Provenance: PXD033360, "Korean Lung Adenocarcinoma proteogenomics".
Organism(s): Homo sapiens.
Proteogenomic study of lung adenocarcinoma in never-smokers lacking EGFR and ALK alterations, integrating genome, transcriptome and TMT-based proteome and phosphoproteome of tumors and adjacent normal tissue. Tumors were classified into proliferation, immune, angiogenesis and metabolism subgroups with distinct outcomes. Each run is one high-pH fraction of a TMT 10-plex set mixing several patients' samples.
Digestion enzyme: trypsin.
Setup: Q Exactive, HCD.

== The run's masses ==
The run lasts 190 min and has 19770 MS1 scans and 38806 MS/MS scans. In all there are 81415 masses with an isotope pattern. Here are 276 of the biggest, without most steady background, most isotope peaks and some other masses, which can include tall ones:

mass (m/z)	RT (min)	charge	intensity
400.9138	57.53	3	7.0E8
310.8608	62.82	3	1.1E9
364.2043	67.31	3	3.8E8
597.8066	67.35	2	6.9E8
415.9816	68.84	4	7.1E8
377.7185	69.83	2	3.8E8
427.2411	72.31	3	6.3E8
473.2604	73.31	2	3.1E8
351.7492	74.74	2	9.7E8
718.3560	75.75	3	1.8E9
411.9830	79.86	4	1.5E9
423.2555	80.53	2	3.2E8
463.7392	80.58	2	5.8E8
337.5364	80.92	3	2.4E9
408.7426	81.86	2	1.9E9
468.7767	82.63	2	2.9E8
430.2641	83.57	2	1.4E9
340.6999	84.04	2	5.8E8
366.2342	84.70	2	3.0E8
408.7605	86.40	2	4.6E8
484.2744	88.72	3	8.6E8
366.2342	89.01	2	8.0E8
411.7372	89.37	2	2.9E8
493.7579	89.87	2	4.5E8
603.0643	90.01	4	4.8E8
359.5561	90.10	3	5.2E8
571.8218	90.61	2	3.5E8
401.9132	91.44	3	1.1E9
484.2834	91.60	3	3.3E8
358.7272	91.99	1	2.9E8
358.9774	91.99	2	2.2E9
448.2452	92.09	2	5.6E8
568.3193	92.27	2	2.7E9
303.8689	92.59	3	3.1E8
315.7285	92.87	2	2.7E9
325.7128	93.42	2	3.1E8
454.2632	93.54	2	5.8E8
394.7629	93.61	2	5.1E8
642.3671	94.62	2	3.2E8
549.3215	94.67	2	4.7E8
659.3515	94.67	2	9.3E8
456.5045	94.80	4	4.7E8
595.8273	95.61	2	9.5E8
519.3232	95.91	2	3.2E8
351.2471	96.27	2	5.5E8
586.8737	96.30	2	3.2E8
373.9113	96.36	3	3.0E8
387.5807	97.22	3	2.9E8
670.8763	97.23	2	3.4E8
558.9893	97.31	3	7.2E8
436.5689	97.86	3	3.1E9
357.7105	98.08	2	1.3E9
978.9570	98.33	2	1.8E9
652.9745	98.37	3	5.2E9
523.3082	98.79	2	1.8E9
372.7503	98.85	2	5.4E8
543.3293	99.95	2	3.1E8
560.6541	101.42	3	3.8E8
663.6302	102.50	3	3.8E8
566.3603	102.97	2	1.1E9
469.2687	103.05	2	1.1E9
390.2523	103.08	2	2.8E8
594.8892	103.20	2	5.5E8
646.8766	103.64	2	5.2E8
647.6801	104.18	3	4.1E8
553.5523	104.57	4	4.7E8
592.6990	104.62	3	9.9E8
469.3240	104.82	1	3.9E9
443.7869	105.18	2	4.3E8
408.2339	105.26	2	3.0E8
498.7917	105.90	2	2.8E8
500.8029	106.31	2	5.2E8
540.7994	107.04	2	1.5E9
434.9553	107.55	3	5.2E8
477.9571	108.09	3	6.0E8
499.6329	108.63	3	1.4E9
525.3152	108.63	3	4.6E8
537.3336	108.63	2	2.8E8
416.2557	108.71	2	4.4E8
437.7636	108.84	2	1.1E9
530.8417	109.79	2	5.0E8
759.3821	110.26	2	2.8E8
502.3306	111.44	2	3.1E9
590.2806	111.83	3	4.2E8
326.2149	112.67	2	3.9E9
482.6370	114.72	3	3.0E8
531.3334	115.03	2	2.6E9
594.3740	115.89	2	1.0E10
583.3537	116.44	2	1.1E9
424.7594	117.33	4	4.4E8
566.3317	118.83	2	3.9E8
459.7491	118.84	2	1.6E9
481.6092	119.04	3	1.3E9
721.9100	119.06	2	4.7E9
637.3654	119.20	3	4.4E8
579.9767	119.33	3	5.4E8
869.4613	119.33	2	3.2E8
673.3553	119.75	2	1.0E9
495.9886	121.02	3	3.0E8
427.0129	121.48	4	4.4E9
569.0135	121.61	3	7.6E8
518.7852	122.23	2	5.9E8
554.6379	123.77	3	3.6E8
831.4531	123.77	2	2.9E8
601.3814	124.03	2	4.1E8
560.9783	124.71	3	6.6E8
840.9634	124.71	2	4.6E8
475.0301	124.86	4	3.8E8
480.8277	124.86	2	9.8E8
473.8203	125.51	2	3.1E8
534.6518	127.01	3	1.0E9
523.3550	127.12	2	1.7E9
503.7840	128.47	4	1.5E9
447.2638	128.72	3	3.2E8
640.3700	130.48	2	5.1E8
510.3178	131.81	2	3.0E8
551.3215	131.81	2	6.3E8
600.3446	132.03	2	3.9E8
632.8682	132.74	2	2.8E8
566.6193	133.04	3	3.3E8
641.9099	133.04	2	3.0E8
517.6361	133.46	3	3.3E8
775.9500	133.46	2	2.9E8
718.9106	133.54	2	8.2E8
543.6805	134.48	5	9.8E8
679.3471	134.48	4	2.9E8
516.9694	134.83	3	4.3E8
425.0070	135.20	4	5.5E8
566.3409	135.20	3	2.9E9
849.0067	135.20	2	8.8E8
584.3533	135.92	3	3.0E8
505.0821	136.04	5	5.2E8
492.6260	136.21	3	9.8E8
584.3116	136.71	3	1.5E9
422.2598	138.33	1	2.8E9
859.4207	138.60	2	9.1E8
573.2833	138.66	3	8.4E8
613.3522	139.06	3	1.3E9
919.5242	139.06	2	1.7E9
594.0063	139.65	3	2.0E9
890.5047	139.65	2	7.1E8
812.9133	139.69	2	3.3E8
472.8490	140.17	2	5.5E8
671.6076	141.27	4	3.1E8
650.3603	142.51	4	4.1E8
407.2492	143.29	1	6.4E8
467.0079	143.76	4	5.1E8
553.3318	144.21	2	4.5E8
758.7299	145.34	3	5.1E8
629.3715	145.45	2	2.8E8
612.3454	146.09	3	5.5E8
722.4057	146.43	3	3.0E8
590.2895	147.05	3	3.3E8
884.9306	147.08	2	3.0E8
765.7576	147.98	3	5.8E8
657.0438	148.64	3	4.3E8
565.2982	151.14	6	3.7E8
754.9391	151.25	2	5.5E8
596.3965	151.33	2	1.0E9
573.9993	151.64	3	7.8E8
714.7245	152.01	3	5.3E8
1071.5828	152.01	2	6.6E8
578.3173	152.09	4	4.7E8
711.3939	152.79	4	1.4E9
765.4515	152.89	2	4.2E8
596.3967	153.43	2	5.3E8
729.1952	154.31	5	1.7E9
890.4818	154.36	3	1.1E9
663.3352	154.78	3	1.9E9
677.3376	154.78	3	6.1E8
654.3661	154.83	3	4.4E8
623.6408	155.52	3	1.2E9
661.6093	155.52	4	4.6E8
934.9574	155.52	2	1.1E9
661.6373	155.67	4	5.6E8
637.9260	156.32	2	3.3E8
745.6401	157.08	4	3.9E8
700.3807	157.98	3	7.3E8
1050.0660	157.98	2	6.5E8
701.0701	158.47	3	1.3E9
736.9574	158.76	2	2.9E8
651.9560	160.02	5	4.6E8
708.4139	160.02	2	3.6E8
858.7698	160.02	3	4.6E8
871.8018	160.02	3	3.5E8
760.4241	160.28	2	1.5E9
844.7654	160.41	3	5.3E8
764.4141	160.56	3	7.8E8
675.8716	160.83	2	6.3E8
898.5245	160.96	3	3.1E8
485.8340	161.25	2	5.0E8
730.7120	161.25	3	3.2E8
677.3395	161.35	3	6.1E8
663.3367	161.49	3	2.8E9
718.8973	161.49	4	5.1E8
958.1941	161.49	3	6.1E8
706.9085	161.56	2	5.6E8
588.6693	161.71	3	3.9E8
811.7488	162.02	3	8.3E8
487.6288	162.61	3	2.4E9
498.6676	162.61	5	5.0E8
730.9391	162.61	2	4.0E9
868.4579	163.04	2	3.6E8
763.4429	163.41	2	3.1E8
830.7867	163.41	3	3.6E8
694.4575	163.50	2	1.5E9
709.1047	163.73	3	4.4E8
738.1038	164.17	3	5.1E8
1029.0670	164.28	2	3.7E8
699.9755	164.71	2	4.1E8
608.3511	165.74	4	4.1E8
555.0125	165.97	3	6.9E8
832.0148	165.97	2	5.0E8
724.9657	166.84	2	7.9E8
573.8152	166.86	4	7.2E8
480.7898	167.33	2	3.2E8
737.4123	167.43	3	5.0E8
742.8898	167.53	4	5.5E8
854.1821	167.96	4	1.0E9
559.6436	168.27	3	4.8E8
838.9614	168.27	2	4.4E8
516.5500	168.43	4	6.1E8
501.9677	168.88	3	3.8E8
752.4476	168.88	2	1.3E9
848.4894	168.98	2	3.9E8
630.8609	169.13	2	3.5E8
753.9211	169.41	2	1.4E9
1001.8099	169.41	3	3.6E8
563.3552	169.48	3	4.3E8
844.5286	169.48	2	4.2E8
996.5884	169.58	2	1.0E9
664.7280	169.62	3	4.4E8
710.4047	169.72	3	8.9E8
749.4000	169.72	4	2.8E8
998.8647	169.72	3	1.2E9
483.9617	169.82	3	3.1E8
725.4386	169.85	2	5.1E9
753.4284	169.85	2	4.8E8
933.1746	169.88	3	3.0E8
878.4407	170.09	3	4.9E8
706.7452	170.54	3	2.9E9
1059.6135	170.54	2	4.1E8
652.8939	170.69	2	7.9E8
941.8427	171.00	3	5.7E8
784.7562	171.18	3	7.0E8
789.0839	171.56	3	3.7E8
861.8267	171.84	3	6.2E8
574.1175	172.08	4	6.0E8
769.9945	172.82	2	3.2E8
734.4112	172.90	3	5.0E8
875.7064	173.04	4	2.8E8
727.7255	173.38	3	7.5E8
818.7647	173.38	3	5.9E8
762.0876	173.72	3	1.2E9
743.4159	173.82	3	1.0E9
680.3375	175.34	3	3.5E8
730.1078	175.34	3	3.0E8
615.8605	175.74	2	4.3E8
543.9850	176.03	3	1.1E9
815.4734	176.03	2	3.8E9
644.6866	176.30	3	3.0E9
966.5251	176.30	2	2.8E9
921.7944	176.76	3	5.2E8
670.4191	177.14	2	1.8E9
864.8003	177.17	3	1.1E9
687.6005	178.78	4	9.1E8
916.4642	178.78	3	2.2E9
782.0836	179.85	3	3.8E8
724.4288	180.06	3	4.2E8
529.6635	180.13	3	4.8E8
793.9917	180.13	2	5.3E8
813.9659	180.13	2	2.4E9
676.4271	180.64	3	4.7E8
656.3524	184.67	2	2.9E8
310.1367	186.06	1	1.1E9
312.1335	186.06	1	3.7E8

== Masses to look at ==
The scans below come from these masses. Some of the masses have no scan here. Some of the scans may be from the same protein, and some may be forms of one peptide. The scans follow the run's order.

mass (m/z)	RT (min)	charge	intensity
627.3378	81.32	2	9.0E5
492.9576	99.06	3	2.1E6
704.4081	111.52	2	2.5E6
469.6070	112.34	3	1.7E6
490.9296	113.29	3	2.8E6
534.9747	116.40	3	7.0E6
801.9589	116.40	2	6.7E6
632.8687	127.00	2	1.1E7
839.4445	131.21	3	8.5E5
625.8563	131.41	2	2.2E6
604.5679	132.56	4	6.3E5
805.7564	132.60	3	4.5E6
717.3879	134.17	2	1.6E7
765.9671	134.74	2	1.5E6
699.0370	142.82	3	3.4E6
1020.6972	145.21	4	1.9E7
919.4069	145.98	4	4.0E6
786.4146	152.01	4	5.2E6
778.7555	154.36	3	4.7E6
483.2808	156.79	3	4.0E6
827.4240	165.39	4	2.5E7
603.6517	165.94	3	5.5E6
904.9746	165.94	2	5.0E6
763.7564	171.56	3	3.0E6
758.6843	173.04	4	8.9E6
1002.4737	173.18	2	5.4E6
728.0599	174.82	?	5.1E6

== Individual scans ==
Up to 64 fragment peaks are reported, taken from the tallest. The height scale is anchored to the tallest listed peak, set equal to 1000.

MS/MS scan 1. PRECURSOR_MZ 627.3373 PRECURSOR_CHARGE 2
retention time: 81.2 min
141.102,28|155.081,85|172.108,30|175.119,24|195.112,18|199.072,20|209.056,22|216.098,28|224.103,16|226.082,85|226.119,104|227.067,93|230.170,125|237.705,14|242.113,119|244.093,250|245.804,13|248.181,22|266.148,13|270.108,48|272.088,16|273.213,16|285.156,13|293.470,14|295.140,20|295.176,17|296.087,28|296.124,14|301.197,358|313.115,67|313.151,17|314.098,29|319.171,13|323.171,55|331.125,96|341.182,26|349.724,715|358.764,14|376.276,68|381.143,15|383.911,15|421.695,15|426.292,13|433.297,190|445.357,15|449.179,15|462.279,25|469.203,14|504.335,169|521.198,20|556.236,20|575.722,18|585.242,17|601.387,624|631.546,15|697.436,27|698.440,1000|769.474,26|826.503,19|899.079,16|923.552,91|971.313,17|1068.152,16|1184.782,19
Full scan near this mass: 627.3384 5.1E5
Rank 1: NESPGAPPAGK[+229.1629]
How sure: very high
Source protein: Regulator of G-protein signaling 3 (RGS3, P49796)
Annotated peaks: PG internal = 155.08, PP internal = 195.11, a2 = 216.10, SPG-H2O internal = 224.10, b2-H2O = 226.08, PGA internal = 226.12, b2-NH3 = 227.07, whole tag = 230.17, SPG internal = 242.11, b2 = 244.09, APP internal = 266.15, b3-H2O = 313.12, SPGA internal = 313.15, b3-NH3 = 314.10, PGAP internal = 323.17, b3 = 331.13, y5²⁺ = 349.72, y1 = 376.28, y2 = 433.30, y8²⁺ = 462.28, y3 = 504.34, b6 = 556.24, y4 = 601.39, y5 = 698.44, y6 = 769.47, y7 = 826.50, y8 = 923.55

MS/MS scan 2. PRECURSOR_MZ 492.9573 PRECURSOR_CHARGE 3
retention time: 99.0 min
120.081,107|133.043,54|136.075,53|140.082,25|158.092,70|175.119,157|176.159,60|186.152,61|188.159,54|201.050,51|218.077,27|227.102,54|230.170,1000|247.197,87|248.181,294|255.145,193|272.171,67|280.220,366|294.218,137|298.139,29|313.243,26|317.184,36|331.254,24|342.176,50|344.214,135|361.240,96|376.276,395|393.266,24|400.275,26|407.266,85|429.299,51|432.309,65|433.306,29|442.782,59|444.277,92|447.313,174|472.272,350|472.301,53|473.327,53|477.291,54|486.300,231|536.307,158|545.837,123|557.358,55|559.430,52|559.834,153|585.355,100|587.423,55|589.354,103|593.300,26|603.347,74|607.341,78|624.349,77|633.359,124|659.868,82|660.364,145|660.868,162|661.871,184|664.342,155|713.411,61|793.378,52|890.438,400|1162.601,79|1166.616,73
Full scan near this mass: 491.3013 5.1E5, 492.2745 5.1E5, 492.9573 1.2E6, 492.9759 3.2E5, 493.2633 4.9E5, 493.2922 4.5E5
Rank 1: [+229.1629]-K[+229.1629]PEASFSPR
How sure: very high
Source protein: Inter-alpha-trypsin inhibitor heavy chain H4 (ITIH4, Q14624)
Annotated peaks: imm F = 120.08, y1-NH3 = 158.09, y1 = 175.12, whole tag = 230.17, y2-NH3 = 255.15, y2 = 272.17, b1²⁺ = 294.22, PEA internal = 298.14, y3-NH3 = 342.18, b3²⁺ = 407.27, b4²⁺ = 442.78, b5-H2O²⁺ = 477.29, b5²⁺ = 486.30, a1 = 559.43, b6²⁺ = 559.83, b1 = 587.42, y5 = 593.30, b7²⁺ = 603.35, y6 = 664.34, y7 = 793.38, y8 = 890.44

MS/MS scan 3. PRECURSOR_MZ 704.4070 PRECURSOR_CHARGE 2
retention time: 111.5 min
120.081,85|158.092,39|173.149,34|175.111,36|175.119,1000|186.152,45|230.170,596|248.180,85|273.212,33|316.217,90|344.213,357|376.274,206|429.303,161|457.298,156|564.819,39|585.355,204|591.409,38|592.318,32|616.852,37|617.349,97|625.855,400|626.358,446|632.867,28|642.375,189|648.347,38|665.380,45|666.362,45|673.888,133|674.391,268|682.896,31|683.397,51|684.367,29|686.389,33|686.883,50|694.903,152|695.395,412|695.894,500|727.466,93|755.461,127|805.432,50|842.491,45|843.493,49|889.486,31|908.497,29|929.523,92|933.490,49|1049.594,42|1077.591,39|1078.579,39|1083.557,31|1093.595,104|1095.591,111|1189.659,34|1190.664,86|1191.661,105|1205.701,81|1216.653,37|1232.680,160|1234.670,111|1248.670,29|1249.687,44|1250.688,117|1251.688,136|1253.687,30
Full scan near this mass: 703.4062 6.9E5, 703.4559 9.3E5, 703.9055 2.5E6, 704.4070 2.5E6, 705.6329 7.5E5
Rank 1: [+229.1629]-NLQGISSFRR at M+1
How sure: very high
Source protein: Collagen alpha-2(VI) chain (COL6A2, P12110)
Annotated peaks: imm F = 120.08, y1-NH3 = 158.09, y1 = 175.12, whole tag = 230.17, a1 = 316.22, b1 = 344.21, a2 = 429.30, b2 = 457.30, b3 = 585.36, b9²⁺ = 616.85, b9²⁺ 13C = 617.35, b4 = 642.38, precursor-H2O²⁺ = 694.90, precursor-NH3²⁺ = 695.40, precursor-NH3²⁺ 13C = 695.89, a5 = 727.47, b5 = 755.46, y7-NH3 = 805.43, b6 = 842.49, b6 13C = 843.49, b7 = 929.52, y8-NH3 = 933.49

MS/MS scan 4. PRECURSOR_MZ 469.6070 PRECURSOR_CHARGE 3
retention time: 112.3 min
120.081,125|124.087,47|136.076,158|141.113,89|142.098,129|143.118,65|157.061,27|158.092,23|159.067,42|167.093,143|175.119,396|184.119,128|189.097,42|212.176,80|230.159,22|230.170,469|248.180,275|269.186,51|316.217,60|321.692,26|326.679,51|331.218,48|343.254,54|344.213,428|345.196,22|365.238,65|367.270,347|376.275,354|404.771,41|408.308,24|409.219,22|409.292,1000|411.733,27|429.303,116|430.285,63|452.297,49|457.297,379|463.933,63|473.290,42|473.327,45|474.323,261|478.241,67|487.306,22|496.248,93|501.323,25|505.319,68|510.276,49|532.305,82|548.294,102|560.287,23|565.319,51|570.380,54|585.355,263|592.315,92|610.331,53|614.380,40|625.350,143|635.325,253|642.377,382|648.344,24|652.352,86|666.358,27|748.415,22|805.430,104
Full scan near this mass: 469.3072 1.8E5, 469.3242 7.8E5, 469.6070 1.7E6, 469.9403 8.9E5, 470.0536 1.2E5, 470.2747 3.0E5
Rank 1: [+229.1629]-NLQGISSFRR
How sure: very high
Source protein: Collagen alpha-2(VI) chain (COL6A2, P12110)
Annotated peaks: imm F = 120.08, y1-NH3 = 158.09, y1 = 175.12, whole tag = 230.17, a1 = 316.22, y5²⁺ = 326.68, y2 = 331.22, b1 = 344.21, y7²⁺ = 411.73, a2 = 429.30, b2 = 457.30, precursor-NH3³⁺ = 463.93, SSFR internal = 478.24, y9²⁺ = 532.31, y4-NH3 = 548.29, y4 = 565.32, b3 = 585.36, a4 = 614.38, b4-NH3 = 625.35, y5-NH3 = 635.33, b4 = 642.38, y5 = 652.35, y6-NH3 = 748.42, y7-NH3 = 805.43

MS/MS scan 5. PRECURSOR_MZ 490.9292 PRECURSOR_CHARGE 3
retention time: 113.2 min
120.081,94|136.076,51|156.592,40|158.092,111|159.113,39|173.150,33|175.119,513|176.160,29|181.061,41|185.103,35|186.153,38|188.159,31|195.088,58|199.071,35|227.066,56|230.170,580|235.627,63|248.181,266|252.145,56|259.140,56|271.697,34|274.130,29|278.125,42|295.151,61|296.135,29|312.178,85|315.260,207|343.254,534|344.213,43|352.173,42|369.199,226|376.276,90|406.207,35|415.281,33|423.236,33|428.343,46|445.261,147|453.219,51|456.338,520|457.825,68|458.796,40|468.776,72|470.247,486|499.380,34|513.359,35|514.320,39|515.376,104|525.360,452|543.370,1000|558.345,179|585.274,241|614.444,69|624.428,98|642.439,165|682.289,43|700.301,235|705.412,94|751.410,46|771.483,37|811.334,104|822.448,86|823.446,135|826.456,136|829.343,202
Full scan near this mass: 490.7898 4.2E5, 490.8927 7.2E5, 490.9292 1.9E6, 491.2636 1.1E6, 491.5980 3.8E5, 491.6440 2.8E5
Rank 1: [+229.1629]-ILSVEDDTGHR
How sure: very high
Source protein: Stalled ribosome sensor GCN1 (GCN1, Q92616)
Annotated peaks: y2²⁺ = 156.59, y1-NH3 = 158.09, y1 = 175.12, y3²⁺ = 185.10, GH internal = 195.09, whole tag = 230.17, y4²⁺ = 235.63, TGH-H2O internal = 278.13, y2-NH3 = 295.15, TGH internal = 296.14, y2 = 312.18, a1 = 315.26, b1 = 343.25, y3-NH3 = 352.17, y3 = 369.20, a2 = 428.34, y4-NH3 = 453.22, b2 = 456.34, y4 = 470.25, a3 = 515.38, b3-H2O = 525.36, b3 = 543.37, y5 = 585.27, a4 = 614.44, b4-H2O = 624.43, b4 = 642.44, y6-H2O = 682.29, y6 = 700.30, b5 = 771.48, y7-H2O = 811.33, y7 = 829.34

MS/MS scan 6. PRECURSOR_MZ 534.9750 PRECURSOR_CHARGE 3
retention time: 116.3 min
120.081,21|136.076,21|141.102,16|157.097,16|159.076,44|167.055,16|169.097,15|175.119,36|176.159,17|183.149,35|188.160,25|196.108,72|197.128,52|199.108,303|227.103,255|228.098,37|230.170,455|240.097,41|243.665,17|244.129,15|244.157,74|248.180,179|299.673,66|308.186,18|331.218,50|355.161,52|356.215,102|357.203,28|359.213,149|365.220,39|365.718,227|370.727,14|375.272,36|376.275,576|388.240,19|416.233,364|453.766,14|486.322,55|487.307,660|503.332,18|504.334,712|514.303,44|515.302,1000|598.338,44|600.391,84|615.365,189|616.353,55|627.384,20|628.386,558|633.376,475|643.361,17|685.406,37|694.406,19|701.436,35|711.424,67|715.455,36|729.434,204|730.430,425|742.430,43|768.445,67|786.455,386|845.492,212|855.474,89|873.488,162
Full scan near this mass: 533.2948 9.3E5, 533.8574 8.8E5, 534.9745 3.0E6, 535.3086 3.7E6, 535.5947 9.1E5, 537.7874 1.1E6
Rank 1: [+229.1629]-EGVLTGSPEQK[+229.1629]
How sure: very high
Source protein: Stalled ribosome sensor GCN1 (GCN1, Q92616)
Annotated peaks: GV internal = 157.10, TG internal = 159.08, PE-CO internal = 199.11, PE internal = 227.10, whole tag = 230.17, y2-NH3²⁺ = 244.16, y3-H2O²⁺ = 308.19, a1 = 331.22, PEQ internal = 355.16, y4-NH3²⁺ = 357.20, b1 = 359.21, y4²⁺ = 365.72, y1 = 376.28, a2 = 388.24, b2 = 416.23, y2-H2O = 486.32, a3 = 487.31, y2 = 504.33, b3 = 515.30, a4 = 600.39, y3-H2O = 615.37, y3-NH3 = 616.35, b4 = 628.39, y3 = 633.38, a5 = 701.44, b5-H2O = 711.42, b5 = 729.43, y4 = 730.43, b6-H2O = 768.45, b6 = 786.46, a7 = 845.49, b7-H2O = 855.47, b7 = 873.49

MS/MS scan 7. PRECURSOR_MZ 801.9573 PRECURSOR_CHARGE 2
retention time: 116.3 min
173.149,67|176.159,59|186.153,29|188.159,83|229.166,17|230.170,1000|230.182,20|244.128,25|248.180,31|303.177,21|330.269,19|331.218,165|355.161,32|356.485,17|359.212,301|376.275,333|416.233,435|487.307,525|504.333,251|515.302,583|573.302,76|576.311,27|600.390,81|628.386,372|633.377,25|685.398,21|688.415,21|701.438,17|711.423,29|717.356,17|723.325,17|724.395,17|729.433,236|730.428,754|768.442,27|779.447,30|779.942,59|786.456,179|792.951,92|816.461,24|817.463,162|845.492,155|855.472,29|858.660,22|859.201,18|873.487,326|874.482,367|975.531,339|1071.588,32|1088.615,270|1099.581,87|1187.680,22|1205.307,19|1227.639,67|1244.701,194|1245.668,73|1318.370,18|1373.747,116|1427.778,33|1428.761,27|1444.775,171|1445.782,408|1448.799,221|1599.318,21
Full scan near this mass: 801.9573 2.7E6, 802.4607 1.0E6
Same neutral mass as scan 6, in a different charge state and at about the same time. Recurring here: scan 6's b4, b5, b6, b7, y1, y2, y3 and y4.
Rank 1: [+229.1629]-EGVLTGSPEQK[+229.1629]
How sure: very high
Source protein: Stalled ribosome sensor GCN1 (GCN1, Q92616)
Annotated peaks: whole tag = 230.17, a1 = 331.22, PEQ internal = 355.16, b1 = 359.21, y1 = 376.28, b2 = 416.23, a3 = 487.31, y2 = 504.33, b3 = 515.30, a4 = 600.39, b4 = 628.39, y3 = 633.38, a5 = 701.44, b5-H2O = 711.42, b5 = 729.43, y4 = 730.43, b6-H2O = 768.44, b6 = 786.46, precursor-H2O²⁺ = 792.95, y5 = 817.46, a7 = 845.49, b7-H2O = 855.47, b7 = 873.49, y6 = 874.48, y7 = 975.53, y8-NH3 = 1071.59, y8 = 1088.62, b9 = 1099.58, y9 = 1187.68, b10 = 1227.64, y10 = 1244.70

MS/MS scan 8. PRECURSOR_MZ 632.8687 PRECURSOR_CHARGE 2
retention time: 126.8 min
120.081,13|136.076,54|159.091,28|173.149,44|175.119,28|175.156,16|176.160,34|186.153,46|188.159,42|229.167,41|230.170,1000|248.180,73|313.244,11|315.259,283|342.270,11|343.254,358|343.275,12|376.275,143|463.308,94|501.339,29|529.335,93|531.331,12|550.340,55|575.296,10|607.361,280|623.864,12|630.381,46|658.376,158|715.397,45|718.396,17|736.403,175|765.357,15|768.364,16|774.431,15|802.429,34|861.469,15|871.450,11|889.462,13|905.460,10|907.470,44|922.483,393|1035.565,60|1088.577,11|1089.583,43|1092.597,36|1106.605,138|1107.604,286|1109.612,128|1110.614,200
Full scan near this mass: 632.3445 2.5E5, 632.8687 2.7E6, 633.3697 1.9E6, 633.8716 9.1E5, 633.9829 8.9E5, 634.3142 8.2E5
Rank 1: [+229.1629]-IWEGSSK[+229.1629]
How sure: very high
Source protein: Protein kinase C delta type (PRKCD, Q05655)
Annotated peaks: imm W = 159.09, whole tag = 230.17, a1 = 315.26, b1 = 343.25, y1 = 376.28, y2 = 463.31, a2 = 501.34, b2 = 529.34, y3 = 550.34, y4 = 607.36, precursor-H2O²⁺ = 623.86, a3 = 630.38, b3 = 658.38, b4 = 715.40, y5-H2O = 718.40, y5 = 736.40, a5 = 774.43, b5 = 802.43, a6 = 861.47, b6-H2O = 871.45, b6 = 889.46, y6-NH3 = 905.46, y6 = 922.48

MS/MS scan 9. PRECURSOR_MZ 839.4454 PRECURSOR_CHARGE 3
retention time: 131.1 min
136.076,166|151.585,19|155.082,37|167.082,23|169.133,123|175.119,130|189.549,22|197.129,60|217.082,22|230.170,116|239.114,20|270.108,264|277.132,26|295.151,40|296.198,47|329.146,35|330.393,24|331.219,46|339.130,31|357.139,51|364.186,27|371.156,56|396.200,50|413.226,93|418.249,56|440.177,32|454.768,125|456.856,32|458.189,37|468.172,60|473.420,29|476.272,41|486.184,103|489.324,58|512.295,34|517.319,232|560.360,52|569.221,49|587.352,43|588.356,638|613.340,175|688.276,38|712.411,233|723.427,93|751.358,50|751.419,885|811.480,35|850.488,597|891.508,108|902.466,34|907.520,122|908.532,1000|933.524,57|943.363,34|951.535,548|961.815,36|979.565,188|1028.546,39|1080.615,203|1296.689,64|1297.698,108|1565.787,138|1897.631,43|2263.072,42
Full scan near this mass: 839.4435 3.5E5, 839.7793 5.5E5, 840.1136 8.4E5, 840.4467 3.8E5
Rank 1: [+229.1629]-TSVAYVTPGDSETAPVVTVTHR
How sure: very high
Source protein: SLAM family member 5 (CD84, Q9UIB8)
Annotated peaks: imm Y = 136.08, PG internal = 155.08, PV-CO internal = 169.13, y1 = 175.12, PV internal = 197.13, SE internal = 217.08, whole tag = 230.17, TH internal = 239.11, PGD internal = 270.11, y2-NH3 = 295.15, PVV internal = 296.20, b1 = 331.22, PGDS internal = 357.14, YVT internal = 364.19, TPGD internal = 371.16, y3-NH3 = 396.20, y3 = 413.23, b2 = 418.25, y8²⁺ = 454.77, PGDSE internal = 486.18, a3 = 489.32, y4 = 512.30, b3 = 517.32, a4 = 560.36, b4 = 588.36, y5 = 613.34, y6 = 712.41, a5 = 723.43, b5 = 751.42, y7 = 811.48, b6 = 850.49, y8-NH3 = 891.51, y8 = 908.53, b7-H2O = 933.52, b7 = 951.54, y9 = 979.57, y10 = 1080.62, y12 = 1296.69, y15 = 1565.79

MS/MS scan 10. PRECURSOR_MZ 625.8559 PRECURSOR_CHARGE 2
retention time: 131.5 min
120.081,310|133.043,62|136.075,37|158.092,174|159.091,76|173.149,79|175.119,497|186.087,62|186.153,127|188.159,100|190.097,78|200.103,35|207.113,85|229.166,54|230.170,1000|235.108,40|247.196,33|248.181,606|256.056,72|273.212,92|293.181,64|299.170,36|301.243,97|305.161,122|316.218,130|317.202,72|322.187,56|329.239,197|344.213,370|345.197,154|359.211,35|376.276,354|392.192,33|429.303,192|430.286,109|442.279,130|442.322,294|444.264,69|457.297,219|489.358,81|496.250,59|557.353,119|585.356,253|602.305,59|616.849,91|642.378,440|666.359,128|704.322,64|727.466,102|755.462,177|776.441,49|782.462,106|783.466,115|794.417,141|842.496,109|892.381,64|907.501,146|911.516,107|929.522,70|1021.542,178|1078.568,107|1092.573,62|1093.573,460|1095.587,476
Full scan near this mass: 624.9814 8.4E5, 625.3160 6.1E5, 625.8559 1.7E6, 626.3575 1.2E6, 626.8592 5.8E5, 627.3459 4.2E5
Relative to scan 4, the neutral mass is about 156.10 Da lighter. Recurring here: that scan's b1, b2, b3, b4 and y1. Moved by the same mass: scan 4's y5 to 496.25 (y4 here).
Rank 1: [+229.1629]-NLQGISSFR
How sure: very high
Source protein: Collagen alpha-2(VI) chain (COL6A2, P12110)
Annotated peaks: imm F = 120.08, y1-NH3 = 158.09, y1 = 175.12, whole tag = 230.17, LQG internal = 299.17, y2-NH3 = 305.16, a1 = 316.22, y2 = 322.19, b1 = 344.21, y3-NH3 = 392.19, a2 = 429.30, b2 = 457.30, y4 = 496.25, b3 = 585.36, precursor-H2O²⁺ = 616.85, b4 = 642.38, y6 = 666.36, a5 = 727.47, b5 = 755.46, y7 = 794.42, b6 = 842.50, y8 = 907.50, b7-H2O = 911.52, b7 = 929.52

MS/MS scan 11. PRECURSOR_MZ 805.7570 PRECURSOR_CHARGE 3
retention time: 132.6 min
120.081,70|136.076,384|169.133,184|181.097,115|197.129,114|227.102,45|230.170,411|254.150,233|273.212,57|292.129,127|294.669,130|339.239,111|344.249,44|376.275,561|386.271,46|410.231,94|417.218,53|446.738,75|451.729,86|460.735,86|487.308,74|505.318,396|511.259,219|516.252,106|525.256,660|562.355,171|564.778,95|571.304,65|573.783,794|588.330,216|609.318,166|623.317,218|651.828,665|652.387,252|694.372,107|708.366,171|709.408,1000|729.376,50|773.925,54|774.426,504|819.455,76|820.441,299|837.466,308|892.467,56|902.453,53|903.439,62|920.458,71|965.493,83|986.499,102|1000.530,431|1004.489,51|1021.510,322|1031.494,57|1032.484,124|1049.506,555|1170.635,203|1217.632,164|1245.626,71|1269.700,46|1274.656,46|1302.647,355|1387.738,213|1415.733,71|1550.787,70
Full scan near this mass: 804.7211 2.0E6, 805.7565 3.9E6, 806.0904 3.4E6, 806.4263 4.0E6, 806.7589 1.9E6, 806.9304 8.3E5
Rank 1: [+229.1629]-RSDSASSEPVGIYQGFEK[+229.1629]
How sure: very high
Source protein: Protein kinase C delta type (PRKCD, Q05655)
Annotated peaks: imm F = 120.08, imm Y = 136.08, PV-CO internal = 169.13, PV internal = 197.13, EP internal = 227.10, whole tag = 230.17, PVG internal = 254.15, YQ internal = 292.13, b3²⁺ = 294.67, y1 = 376.28, b1 = 386.27, y5-H2O²⁺ = 410.23, b6²⁺ = 417.22, b7-H2O²⁺ = 451.73, b7²⁺ = 460.74, y2-H2O = 487.31, y2 = 505.32, b8-H2O²⁺ = 516.25, b8²⁺ = 525.26, b9-H2O²⁺ = 564.78, b3-NH3 = 571.30, b9²⁺ = 573.78, b3 = 588.33, b10²⁺ = 623.32, b11²⁺ = 651.83, y3 = 652.39, b12²⁺ = 708.37, y4 = 709.41, b5-NH3 = 729.38, y5-H2O = 819.46, y5-NH3 = 820.44, y5 = 837.47, a7 = 892.47, b7-H2O = 902.45, b7-NH3 = 903.44, b7 = 920.46, y6 = 1000.53, a8 = 1021.51, b8-H2O = 1031.49, b8-NH3 = 1032.48, b8 = 1049.51, y8 = 1170.64, a10 = 1217.63, b10 = 1245.63, y9 = 1269.70, a11 = 1274.66, b11 = 1302.65, a12 = 1387.74, b12 = 1415.73

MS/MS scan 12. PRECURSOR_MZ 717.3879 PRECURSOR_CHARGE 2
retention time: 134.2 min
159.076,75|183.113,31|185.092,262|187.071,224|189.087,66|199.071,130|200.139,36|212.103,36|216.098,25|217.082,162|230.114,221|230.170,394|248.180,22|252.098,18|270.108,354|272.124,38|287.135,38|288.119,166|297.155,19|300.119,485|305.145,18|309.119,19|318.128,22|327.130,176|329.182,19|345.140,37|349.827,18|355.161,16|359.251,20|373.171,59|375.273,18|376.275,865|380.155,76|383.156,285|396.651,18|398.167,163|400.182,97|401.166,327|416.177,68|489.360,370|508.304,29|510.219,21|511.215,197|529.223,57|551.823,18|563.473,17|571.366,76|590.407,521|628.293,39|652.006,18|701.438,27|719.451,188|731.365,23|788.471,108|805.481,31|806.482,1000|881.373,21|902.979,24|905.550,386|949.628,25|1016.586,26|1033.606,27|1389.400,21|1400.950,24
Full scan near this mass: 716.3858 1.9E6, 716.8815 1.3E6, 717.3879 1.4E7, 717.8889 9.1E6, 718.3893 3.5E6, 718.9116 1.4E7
Rank 1: [+42.0106]-AADTQVSETLK[+229.1629]
How sure: very high
Source protein: Stalled ribosome sensor GCN1 (GCN1, Q92616)
Annotated peaks: AD-CO internal = 159.08, b2 = 185.09, AD internal = 187.07, DT-CO internal = 189.09, DT-H2O internal = 199.07, TQ-H2O internal = 212.10, DT internal = 217.08, TQ internal = 230.11, whole tag = 230.17, ADT-H2O internal = 270.11, a3 = 272.12, ADT internal = 288.12, b3 = 300.12, SET internal = 318.13, DTQ-H2O internal = 327.13, TQV internal = 329.18, DTQ internal = 345.14, y1-NH3 = 359.25, a4 = 373.17, y1 = 376.28, b4-H2O = 383.16, b4 = 401.17, ADTQ internal = 416.18, y2 = 489.36, y7-H2O²⁺ = 508.30, b5-H2O = 511.22, b5 = 529.22, y3 = 590.41, b6 = 628.29, y4-H2O = 701.44, y4 = 719.45, y5-H2O = 788.47, y5 = 806.48, y6 = 905.55, y7-NH3 = 1016.59, y7 = 1033.61

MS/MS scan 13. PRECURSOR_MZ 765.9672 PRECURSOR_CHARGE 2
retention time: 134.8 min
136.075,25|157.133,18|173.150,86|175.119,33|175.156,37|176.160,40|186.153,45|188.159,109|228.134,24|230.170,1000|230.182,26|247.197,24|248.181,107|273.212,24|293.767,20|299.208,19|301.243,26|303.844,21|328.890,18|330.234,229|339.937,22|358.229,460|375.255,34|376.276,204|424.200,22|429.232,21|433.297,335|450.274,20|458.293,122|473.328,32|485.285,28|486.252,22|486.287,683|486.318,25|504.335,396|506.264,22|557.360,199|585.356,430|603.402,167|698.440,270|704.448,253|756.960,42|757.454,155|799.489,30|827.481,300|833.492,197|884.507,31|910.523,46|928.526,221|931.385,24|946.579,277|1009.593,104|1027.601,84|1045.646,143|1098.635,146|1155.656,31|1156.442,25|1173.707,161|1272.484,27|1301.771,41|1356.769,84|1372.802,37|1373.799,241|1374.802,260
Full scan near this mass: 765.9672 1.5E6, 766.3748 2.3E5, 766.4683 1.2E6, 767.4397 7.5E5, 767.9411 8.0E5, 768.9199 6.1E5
Rank 1: [+229.1629]-QQVLETVAGK[+229.1629]
How sure: very high
Source protein: Vascular endothelial growth factor receptor 1 (FLT1, P17948)
Annotated peaks: QV internal = 228.13, whole tag = 230.17, a1 = 330.23, b1 = 358.23, y1 = 376.28, y2 = 433.30, a2 = 458.29, b2 = 486.29, y3 = 504.34, a3 = 557.36, b3 = 585.36, y4 = 603.40, b4 = 698.44, y5 = 704.45, precursor-H2O²⁺ = 756.96, precursor-NH3²⁺ = 757.45, a5 = 799.49, b5 = 827.48, y6 = 833.49, b6-H2O = 910.52, b6 = 928.53, y7 = 946.58, b7-H2O = 1009.59, b7 = 1027.60, y8 = 1045.65, b8 = 1098.64, b9 = 1155.66, y9 = 1173.71

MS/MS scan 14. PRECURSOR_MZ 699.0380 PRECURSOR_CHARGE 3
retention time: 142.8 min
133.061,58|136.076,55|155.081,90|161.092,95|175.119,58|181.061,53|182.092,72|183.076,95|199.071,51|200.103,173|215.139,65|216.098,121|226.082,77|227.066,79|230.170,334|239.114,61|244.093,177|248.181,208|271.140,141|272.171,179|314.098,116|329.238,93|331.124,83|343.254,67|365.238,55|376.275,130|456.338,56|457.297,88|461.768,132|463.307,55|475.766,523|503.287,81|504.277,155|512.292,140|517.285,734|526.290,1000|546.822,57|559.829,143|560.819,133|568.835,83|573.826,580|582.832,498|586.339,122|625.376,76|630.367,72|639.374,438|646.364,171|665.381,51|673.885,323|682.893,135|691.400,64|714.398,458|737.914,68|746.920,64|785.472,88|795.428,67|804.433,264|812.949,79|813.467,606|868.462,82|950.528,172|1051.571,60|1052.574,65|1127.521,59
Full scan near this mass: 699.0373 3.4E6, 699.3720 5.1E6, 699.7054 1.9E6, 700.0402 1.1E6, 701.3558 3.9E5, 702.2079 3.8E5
Rank 1: [+229.1629]-VQEQVHTLLSQDQAQAA
How sure: very high
Source protein: Cytoskeleton-associated protein 4 (CKAP4, Q07065)
Annotated peaks: y2 = 161.09, QA internal = 200.10, TL internal = 215.14, SQ internal = 216.10, whole tag = 230.17, HT internal = 239.11, QD internal = 244.09, y3-H2O = 271.14, b1 = 329.24, SQD internal = 331.12, b2 = 457.30, b6²⁺ = 475.77, b7-H2O²⁺ = 517.29, b7²⁺ = 526.29, b8-H2O²⁺ = 573.83, b8²⁺ = 582.83, b3 = 586.34, b9-H2O²⁺ = 630.37, b9²⁺ = 639.37, b10-H2O²⁺ = 673.89, b10²⁺ = 682.89, b4 = 714.40, b11-H2O²⁺ = 737.91, b11²⁺ = 746.92, a5 = 785.47, b12-H2O²⁺ = 795.43, b12²⁺ = 804.43, b5 = 813.47, b13²⁺ = 868.46, b6 = 950.53, b7 = 1051.57, b7 13C = 1052.57

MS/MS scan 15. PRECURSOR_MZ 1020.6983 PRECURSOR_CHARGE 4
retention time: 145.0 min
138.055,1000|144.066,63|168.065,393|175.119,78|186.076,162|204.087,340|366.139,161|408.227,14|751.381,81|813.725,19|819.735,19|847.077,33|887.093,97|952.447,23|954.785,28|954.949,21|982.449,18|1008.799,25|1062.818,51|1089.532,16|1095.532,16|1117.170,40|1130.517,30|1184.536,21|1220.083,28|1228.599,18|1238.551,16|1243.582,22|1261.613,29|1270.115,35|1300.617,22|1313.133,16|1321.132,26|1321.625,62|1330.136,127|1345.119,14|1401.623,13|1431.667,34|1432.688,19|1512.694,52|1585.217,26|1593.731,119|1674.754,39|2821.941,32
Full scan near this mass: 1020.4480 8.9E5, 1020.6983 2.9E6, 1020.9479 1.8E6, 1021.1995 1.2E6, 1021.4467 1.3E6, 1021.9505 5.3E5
Rank 1: [+229.1629]-GTFTDC[+57.0215]ALAN[+1622.5816]MTEQIRQDR at M+1
How sure: high
Source protein: Collagen alpha-2(VI) chain (COL6A2, P12110)
Annotated peaks: HexNAc fragment = 138.06, HexNAc fragment = 144.07, HexNAc-2H2O = 168.07, y1 = 175.12, HexNAc-H2O = 186.08, HexNAc = 204.09, HexHexNAc = 366.14, y6²⁺ = 408.23, b5 = 751.38, Y1³⁺ = 887.09, y16-H2O²⁺ = 952.45, Y2³⁺ = 954.79, b7 = 982.45, Y3³⁺ = 1008.80, Y4³⁺ = 1062.82, b8 = 1095.53, Y0²⁺ = 1228.60, Y1²⁺ = 1330.14, Y2²⁺ = 1431.67, b12 = 1512.69, Y4²⁺ = 1593.73, Y5²⁺ = 1674.75

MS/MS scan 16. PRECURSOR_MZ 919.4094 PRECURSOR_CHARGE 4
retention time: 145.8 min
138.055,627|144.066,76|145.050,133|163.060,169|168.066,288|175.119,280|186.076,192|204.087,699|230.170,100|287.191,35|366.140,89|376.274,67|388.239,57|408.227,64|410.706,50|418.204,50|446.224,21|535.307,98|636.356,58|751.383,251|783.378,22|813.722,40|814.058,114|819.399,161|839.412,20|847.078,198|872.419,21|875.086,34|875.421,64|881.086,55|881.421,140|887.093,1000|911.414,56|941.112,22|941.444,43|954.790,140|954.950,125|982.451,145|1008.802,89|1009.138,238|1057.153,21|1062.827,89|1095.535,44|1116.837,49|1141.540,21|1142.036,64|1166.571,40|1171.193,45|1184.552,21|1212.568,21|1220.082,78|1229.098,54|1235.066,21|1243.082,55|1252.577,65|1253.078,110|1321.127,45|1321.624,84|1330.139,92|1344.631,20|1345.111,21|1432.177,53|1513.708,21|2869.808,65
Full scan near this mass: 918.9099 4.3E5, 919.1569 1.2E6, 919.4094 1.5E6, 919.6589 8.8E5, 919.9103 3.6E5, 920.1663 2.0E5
Rank 1: [+229.1629]-GTFTDC[+57.0215]ALAN[+1216.4229]MTEQIRQDR at M+2
How sure: high
Source protein: Collagen alpha-2(VI) chain (COL6A2, P12110)
Annotated peaks: HexNAc fragment = 138.06, HexNAc fragment = 144.07, HexNAc-2H2O = 168.07, y1 = 175.12, HexNAc-H2O = 186.08, HexNAc = 204.09, whole tag = 230.17, b1 = 287.19, HexHexNAc = 366.14, b2 = 388.24, y6²⁺ = 408.23, y3 = 418.20, b3 = 535.31, b4 = 636.36, b5 = 751.38, Y0³⁺ = 819.40, Y1³⁺ = 887.09, b6 = 911.41, Y2³⁺ = 954.79, b7 = 982.45, Y3³⁺ = 1008.80, Y3³⁺ 13C = 1009.14, Y4³⁺ = 1062.83, b8 = 1095.54, Y5³⁺ = 1116.84, b18²⁺ = 1141.54, b18²⁺ 13C = 1142.04, b9 = 1166.57, Y1²⁺ = 1330.14, y11-NH3 = 1344.63

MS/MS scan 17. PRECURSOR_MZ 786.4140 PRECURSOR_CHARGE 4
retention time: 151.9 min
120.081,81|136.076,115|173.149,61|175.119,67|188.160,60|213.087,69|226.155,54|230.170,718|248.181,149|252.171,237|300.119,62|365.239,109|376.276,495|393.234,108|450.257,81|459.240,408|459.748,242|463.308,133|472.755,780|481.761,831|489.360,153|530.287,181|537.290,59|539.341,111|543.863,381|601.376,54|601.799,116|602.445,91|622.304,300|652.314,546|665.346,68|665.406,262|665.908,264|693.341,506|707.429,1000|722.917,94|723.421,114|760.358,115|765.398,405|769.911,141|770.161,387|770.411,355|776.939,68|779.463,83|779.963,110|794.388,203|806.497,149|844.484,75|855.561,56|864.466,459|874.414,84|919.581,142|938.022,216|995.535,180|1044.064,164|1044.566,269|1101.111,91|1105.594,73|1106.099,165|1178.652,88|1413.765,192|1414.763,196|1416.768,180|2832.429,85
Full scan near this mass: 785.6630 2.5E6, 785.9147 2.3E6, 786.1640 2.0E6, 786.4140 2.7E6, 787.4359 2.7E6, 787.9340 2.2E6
Rank 1: [+229.1629]-NDYATM[+15.9949]LPDSTEIDQDTINRIIK[+229.1629] at M+2
How sure: very high
Source protein: Collagen alpha-2(VI) chain (COL6A2, P12110)
Annotated peaks: imm Y = 136.08, whole tag = 230.17, PDS internal = 300.12, y1 = 376.28, b2 = 459.24, y2 = 489.36, y7²⁺ = 543.86, y8²⁺ = 601.38, y3 = 602.45, b3 = 622.30, a4 = 665.35, y9²⁺ = 665.41, y9²⁺ 13C = 665.91, b4 = 693.34, y10²⁺ = 722.92, y10²⁺ 13C = 723.42, precursor-CH4SO⁴⁺ = 769.91, precursor-CH4SO⁴⁺ 13C = 770.16, precursor-CH4SO⁴⁺ 13C2 = 770.41, y11²⁺ = 779.46, y11²⁺ 13C = 779.96, b5 = 794.39, y5-NH3 = 855.56, y14²⁺ = 938.02, y15²⁺ = 995.54, y16²⁺ = 1044.06, y16²⁺ 13C = 1044.57

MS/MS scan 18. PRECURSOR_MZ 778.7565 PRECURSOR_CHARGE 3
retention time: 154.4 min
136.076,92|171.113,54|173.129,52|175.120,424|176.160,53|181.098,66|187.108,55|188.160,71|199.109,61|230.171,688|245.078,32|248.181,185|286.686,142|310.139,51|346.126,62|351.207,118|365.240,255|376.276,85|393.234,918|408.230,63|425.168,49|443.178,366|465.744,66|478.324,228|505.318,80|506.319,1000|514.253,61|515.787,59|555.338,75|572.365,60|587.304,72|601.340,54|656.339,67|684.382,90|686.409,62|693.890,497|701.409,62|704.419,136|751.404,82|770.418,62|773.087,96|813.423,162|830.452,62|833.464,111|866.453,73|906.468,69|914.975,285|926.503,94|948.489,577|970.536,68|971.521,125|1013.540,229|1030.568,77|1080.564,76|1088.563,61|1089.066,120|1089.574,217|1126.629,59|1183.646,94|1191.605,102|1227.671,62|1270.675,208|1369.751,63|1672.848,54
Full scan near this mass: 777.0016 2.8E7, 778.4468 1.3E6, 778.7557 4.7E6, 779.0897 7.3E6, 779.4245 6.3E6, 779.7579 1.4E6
Rank 1: [+229.1629]-YIPTEDVSGLSLEEQLRR
How sure: very high
Source protein: Baculoviral IAP repeat-containing protein 2 (BIRC2, Q13490)
Annotated peaks: imm Y = 136.08, GL internal = 171.11, y1 = 175.12, PT-H2O internal = 181.10, VS internal = 187.11, PT internal = 199.11, whole tag = 230.17, ED internal = 245.08, y4²⁺ = 286.69, TED internal = 346.13, y5²⁺ = 351.21, a1 = 365.24, b1 = 393.23, PTED internal = 443.18, a2 = 478.32, b2 = 506.32, y8²⁺ = 515.79, y4-NH3 = 555.34, y4 = 572.37, y5-NH3 = 684.38, b4-H2O = 686.41, y12²⁺ = 693.89, y5 = 701.41, b4 = 704.42, y13²⁺ = 751.40, precursor-NH3³⁺ = 773.09, y6-NH3 = 813.42, y6 = 830.45, b5 = 833.46, y15²⁺ = 866.45, y16-NH3²⁺ = 906.47, y16²⁺ = 914.98, y7-NH3 = 926.50, b6 = 948.49, y17²⁺ = 971.52, y8-NH3 = 1013.54, y8 = 1030.57, y9-NH3 = 1126.63, y10-NH3 = 1183.65, b9 = 1191.61, y11-NH3 = 1270.68, y12-NH3 = 1369.75

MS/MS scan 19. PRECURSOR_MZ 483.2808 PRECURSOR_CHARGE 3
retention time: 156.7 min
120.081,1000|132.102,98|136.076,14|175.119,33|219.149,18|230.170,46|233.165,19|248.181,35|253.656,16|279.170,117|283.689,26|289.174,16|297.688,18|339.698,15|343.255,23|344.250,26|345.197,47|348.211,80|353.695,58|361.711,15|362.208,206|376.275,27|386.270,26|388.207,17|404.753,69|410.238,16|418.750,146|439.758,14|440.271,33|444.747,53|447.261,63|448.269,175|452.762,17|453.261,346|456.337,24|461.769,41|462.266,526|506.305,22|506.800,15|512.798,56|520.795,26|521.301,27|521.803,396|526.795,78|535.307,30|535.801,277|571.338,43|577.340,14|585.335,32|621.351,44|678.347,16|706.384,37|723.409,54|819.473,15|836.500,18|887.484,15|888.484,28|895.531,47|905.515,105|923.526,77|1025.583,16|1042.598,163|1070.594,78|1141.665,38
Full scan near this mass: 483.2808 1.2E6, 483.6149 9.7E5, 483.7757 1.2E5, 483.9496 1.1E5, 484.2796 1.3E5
Rank 1: [+229.1629]-RHAELSFVFL
How sure: very high
Source protein: Collagen alpha-2(VI) chain (COL6A2, P12110)
Annotated peaks: imm F = 120.08, y1 = 132.10, whole tag = 230.17, b2-NH3²⁺ = 253.66, y2 = 279.17, b3-NH3²⁺ = 289.17, b3²⁺ = 297.69, b4-NH3²⁺ = 353.70, b4²⁺ = 362.21, b1 = 386.27, b5-NH3²⁺ = 410.24, b5²⁺ = 418.75, LSFV internal = 447.26, b6-H2O²⁺ = 453.26, b6²⁺ = 462.27, b2-NH3 = 506.31, b7-H2O²⁺ = 526.80, b7²⁺ = 535.80, b3-NH3 = 577.34, b8²⁺ = 585.34, b4-NH3 = 706.38, b4 = 723.41, b5-NH3 = 819.47, b5 = 836.50, a6 = 895.53, b6-H2O = 905.52, b6 = 923.53, a7 = 1042.60, b7 = 1070.59

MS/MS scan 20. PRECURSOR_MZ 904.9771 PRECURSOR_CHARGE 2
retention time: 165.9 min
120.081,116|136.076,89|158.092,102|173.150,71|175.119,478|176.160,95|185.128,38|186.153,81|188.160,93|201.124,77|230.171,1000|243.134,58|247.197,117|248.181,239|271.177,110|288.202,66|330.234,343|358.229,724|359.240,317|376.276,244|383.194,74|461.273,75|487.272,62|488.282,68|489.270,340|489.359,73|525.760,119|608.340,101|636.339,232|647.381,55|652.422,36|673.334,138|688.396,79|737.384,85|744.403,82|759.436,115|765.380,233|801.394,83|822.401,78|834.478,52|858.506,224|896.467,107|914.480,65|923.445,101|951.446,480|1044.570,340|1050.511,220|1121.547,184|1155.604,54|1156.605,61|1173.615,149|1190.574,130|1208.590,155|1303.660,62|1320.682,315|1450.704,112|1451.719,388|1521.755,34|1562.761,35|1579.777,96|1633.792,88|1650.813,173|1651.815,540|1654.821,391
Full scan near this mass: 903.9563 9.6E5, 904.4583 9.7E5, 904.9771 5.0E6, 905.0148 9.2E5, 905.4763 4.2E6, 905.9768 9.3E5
Rank 1: [+229.1629]-QMFEGEVASLEALR
How sure: very high
Source protein: Fructosamine-3-kinase (FN3K, Q9H479)
Annotated peaks: imm F = 120.08, y1-NH3 = 158.09, y1 = 175.12, AL internal = 185.13, SL internal = 201.12, whole tag = 230.17, LE internal = 243.13, y2-NH3 = 271.18, y2 = 288.20, a1 = 330.23, b1 = 358.23, y3 = 359.24, a2 = 461.27, y4 = 488.28, b2 = 489.27, a3 = 608.34, b3 = 636.34, y6 = 688.40, a4 = 737.38, y7 = 759.44, b4 = 765.38, b5 = 822.40, y8 = 858.51, precursor-NH3²⁺ = 896.47, a6 = 923.45, b6 = 951.45, y10 = 1044.57, b7 = 1050.51, b8 = 1121.55, y11-H2O = 1155.60, y11 = 1173.62, b9-H2O = 1190.57, b9 = 1208.59, b10-H2O = 1303.66, y12 = 1320.68, b11 = 1450.70, y13 = 1451.72, b12 = 1521.76
Probably co-isolated: [+229.1629]-GAEADQIIEYLK[+229.1629] (2+), giving y1 = 376.28, b3 = 487.27, y2 = 489.36, y3 = 652.42, b5 = 673.33, b6 = 801.39, b7 = 914.48, b9 = 1156.61

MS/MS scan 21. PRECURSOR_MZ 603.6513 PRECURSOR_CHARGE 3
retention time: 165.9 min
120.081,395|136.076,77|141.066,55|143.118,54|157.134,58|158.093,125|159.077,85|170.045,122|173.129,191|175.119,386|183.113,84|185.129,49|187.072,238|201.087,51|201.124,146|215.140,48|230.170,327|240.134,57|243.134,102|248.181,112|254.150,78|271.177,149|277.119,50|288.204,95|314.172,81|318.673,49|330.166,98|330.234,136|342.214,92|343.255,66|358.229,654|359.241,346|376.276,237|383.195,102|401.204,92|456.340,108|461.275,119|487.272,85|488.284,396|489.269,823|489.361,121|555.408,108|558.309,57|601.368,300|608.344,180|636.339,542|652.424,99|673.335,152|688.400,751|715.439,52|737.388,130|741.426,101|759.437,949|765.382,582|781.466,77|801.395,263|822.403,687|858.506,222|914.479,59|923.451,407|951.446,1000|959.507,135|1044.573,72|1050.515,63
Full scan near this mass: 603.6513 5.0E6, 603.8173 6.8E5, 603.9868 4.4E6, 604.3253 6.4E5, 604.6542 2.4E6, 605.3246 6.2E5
The same neutral mass as scan 20, at another charge and at about the same time. Shared peaks include scan 20's y1, y2, y3, y4, y6, y7, y8 and y10.
Rank 1: [+229.1629]-QMFEGEVASLEALR
How sure: very high
Source protein: Fructosamine-3-kinase (FN3K, Q9H479)
Annotated peaks: imm F = 120.08, AS-H2O internal = 141.07, AL-CO internal = 157.13, y1-NH3 = 158.09, AS internal = 159.08, SL-CO internal = 173.13, y1 = 175.12, SL-H2O internal = 183.11, AL internal = 185.13, EG internal = 187.07, EA internal = 201.09, SL internal = 201.12, LE-CO internal = 215.14, whole tag = 230.17, LE internal = 243.13, y2-NH3 = 271.18, FE internal = 277.12, y2 = 288.20, LEA internal = 314.17, SLE internal = 330.17, a1 = 330.23, y3-NH3 = 342.21, b1 = 358.23, y3 = 359.24, ASLE internal = 401.20, a2 = 461.28, y4 = 488.28, b2 = 489.27, y5 = 601.37, a3 = 608.34, b3 = 636.34, y6 = 688.40, a4 = 737.39, y7-H2O = 741.43, y7 = 759.44, b4 = 765.38, b5 = 822.40, y8 = 858.51, a6 = 923.45, b6 = 951.45, y10 = 1044.57, b7 = 1050.52
Probably co-isolated: [+229.1629]-GAEADQIIEYLK[+229.1629] (3+), giving y1 = 376.28, b3 = 487.27, y2 = 489.36, b4 = 558.31, y3 = 652.42, b5 = 673.34, y4 = 781.47, b6 = 801.40, b7 = 914.48

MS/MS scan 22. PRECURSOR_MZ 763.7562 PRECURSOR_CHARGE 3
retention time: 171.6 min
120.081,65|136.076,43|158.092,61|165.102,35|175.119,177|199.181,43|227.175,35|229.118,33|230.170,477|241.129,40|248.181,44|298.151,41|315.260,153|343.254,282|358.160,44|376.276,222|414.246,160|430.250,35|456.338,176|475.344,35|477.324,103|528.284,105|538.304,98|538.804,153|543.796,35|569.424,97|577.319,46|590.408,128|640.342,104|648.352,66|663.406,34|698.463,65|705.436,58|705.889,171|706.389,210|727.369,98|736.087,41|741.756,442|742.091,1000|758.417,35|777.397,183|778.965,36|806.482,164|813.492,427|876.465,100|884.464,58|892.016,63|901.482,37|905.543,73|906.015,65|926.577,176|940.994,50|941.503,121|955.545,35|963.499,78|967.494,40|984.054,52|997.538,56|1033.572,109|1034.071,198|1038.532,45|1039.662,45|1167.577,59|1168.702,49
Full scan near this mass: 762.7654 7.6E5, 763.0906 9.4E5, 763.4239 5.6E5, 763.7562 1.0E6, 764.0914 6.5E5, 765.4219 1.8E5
Rank 1: [+229.1629]-IIIEDLLEATRSPEVGM[+15.9949]R at M+2
How sure: high
Alternative assignments: [+229.1629]-IIIEDLLEATRSP[+15.9949]EVGMR at M+2 (very low)
Positional isomers that this scan does not fully resolve.
Source protein: Stalled ribosome sensor GCN1 (GCN1, Q92616)
Annotated peaks (best match): y1-NH3 = 158.09, y1 = 175.12, whole tag = 230.17, a1 = 315.26, b1 = 343.25, IED internal = 358.16, y4-CH4SO = 414.25, b2 = 456.34, b3 = 569.42, y6-CH4SO = 640.34, b4 = 698.46, y7-CH4SO = 727.37, precursor-CH4SO³⁺ = 741.76, precursor-CH4SO³⁺ 13C = 742.09, b5 = 813.49, b6 = 926.58, b7 = 1039.66, b8 = 1168.70

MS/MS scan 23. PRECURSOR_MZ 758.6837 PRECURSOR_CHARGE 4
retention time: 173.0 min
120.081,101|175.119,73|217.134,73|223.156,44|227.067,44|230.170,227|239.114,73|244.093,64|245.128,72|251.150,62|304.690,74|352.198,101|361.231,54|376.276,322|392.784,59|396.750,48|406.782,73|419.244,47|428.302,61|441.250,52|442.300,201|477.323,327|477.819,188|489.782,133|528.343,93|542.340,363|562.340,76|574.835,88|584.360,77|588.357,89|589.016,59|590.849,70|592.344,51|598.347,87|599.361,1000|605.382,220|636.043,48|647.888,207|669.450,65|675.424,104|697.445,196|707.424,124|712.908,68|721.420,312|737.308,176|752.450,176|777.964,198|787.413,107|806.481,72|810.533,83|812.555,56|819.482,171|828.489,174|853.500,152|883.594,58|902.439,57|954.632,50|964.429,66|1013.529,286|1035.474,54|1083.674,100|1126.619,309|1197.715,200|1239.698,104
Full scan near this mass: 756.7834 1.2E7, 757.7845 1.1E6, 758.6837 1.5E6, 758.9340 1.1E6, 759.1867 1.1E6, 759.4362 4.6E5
Rank 1: [+229.1629]-RVLTLAAENPFLTHLIC[+57.0215]TFQTK[+229.1629]
How sure: very high
Source protein: Protein kinase C delta type (PRKCD, Q05655)
Annotated peaks: imm F = 120.08, PF-CO internal = 217.13, HL-CO internal = 223.16, whole tag = 230.17, TH internal = 239.11, EN internal = 244.09, PF internal = 245.13, HL internal = 251.15, LTH internal = 352.20, y1 = 376.28, b5²⁺ = 406.78, b6²⁺ = 442.30, y2 = 477.32, b7²⁺ = 477.82, b8²⁺ = 542.34, y3-NH3 = 588.36, b9-NH3²⁺ = 590.85, b14³⁺ = 598.35, b9²⁺ = 599.36, y3 = 605.38, b15³⁺ = 636.04, b10²⁺ = 647.89, b11-NH3²⁺ = 712.91, b11²⁺ = 721.42, y4 = 752.45, b12²⁺ = 777.96, b5 = 812.56, b13-H2O²⁺ = 819.48, b13²⁺ = 828.49, y5 = 853.50, b6 = 883.59, b7 = 954.63, y6 = 1013.53, b8 = 1083.67, y7 = 1126.62, b9 = 1197.72, y8 = 1239.70

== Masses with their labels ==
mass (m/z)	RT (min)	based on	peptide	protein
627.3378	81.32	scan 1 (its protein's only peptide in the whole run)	NESPGAPPAGK[+229.1629]	RGS3 (rests on one peptide)
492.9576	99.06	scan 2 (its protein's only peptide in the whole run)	[+229.1629]-K[+229.1629]PEASFSPR	ITIH4 (rests on one peptide)
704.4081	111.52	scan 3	[+229.1629]-NLQGISSFRR at M+1	COL6A2
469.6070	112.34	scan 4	[+229.1629]-NLQGISSFRR	COL6A2
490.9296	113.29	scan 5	[+229.1629]-ILSVEDDTGHR	GCN1
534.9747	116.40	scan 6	[+229.1629]-EGVLTGSPEQK[+229.1629]	GCN1
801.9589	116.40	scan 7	[+229.1629]-EGVLTGSPEQK[+229.1629]	GCN1
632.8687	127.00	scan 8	[+229.1629]-IWEGSSK[+229.1629]	PRKCD
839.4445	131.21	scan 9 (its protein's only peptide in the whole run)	[+229.1629]-TSVAYVTPGDSETAPVVTVTHR	CD84 (rests on one peptide)
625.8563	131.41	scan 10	[+229.1629]-NLQGISSFR	COL6A2
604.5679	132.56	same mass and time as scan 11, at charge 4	[+229.1629]-RSDSASSEPVGIYQGFEK[+229.1629]	PRKCD
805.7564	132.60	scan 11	[+229.1629]-RSDSASSEPVGIYQGFEK[+229.1629]	PRKCD
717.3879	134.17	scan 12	[+42.0106]-AADTQVSETLK[+229.1629]	GCN1
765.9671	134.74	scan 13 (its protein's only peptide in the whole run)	[+229.1629]-QQVLETVAGK[+229.1629]	FLT1 (rests on one peptide)
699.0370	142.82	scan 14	[+229.1629]-VQEQVHTLLSQDQAQAA	CKAP4
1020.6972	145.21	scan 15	[+229.1629]-GTFTDC[+57.0215]ALAN[+1622.5816]MTEQIRQDR at M+1	COL6A2
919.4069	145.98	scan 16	[+229.1629]-GTFTDC[+57.0215]ALAN[+1216.4229]MTEQIRQDR at M+2	COL6A2
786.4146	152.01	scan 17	[+229.1629]-NDYATM[+15.9949]LPDSTEIDQDTINRIIK[+229.1629] at M+2	COL6A2
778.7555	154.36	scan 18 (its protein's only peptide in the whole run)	[+229.1629]-YIPTEDVSGLSLEEQLRR	BIRC2 (rests on one peptide)
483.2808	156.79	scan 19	[+229.1629]-RHAELSFVFL	COL6A2
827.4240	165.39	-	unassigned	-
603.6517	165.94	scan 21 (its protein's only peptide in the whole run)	[+229.1629]-QMFEGEVASLEALR	FN3K (rests on one peptide)
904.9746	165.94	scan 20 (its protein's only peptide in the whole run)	[+229.1629]-QMFEGEVASLEALR	FN3K (rests on one peptide)
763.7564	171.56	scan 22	[+229.1629]-IIIEDLLEATRSPEVGM[+15.9949]R at M+2 (site uncertain)	GCN1
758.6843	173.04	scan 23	[+229.1629]-RVLTLAAENPFLTHLIC[+57.0215]TFQTK[+229.1629]	PRKCD
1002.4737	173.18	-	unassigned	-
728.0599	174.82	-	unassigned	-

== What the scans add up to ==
- Scans 3, 4, 10, 15, 16, 17 and 19: 5 peptides of Collagen alpha-2(VI) chain (COL6A2, P12110). These scans cover residues 121-149, 214-236 and 938-947 of its 1019 residues.
- Scans 5, 6, 7, 12 and 22: 4 peptides of Stalled ribosome sensor GCN1 (GCN1, Q92616). These scans cover residues 2-12, 2140-2168 and 2270-2280 of its 2671 residues.
- Scans 8, 11 and 23: 3 peptides of Protein kinase C delta type (PRKCD, Q05655). These scans cover residues 301-318, 337-343 and 399-420 of its 676 residues.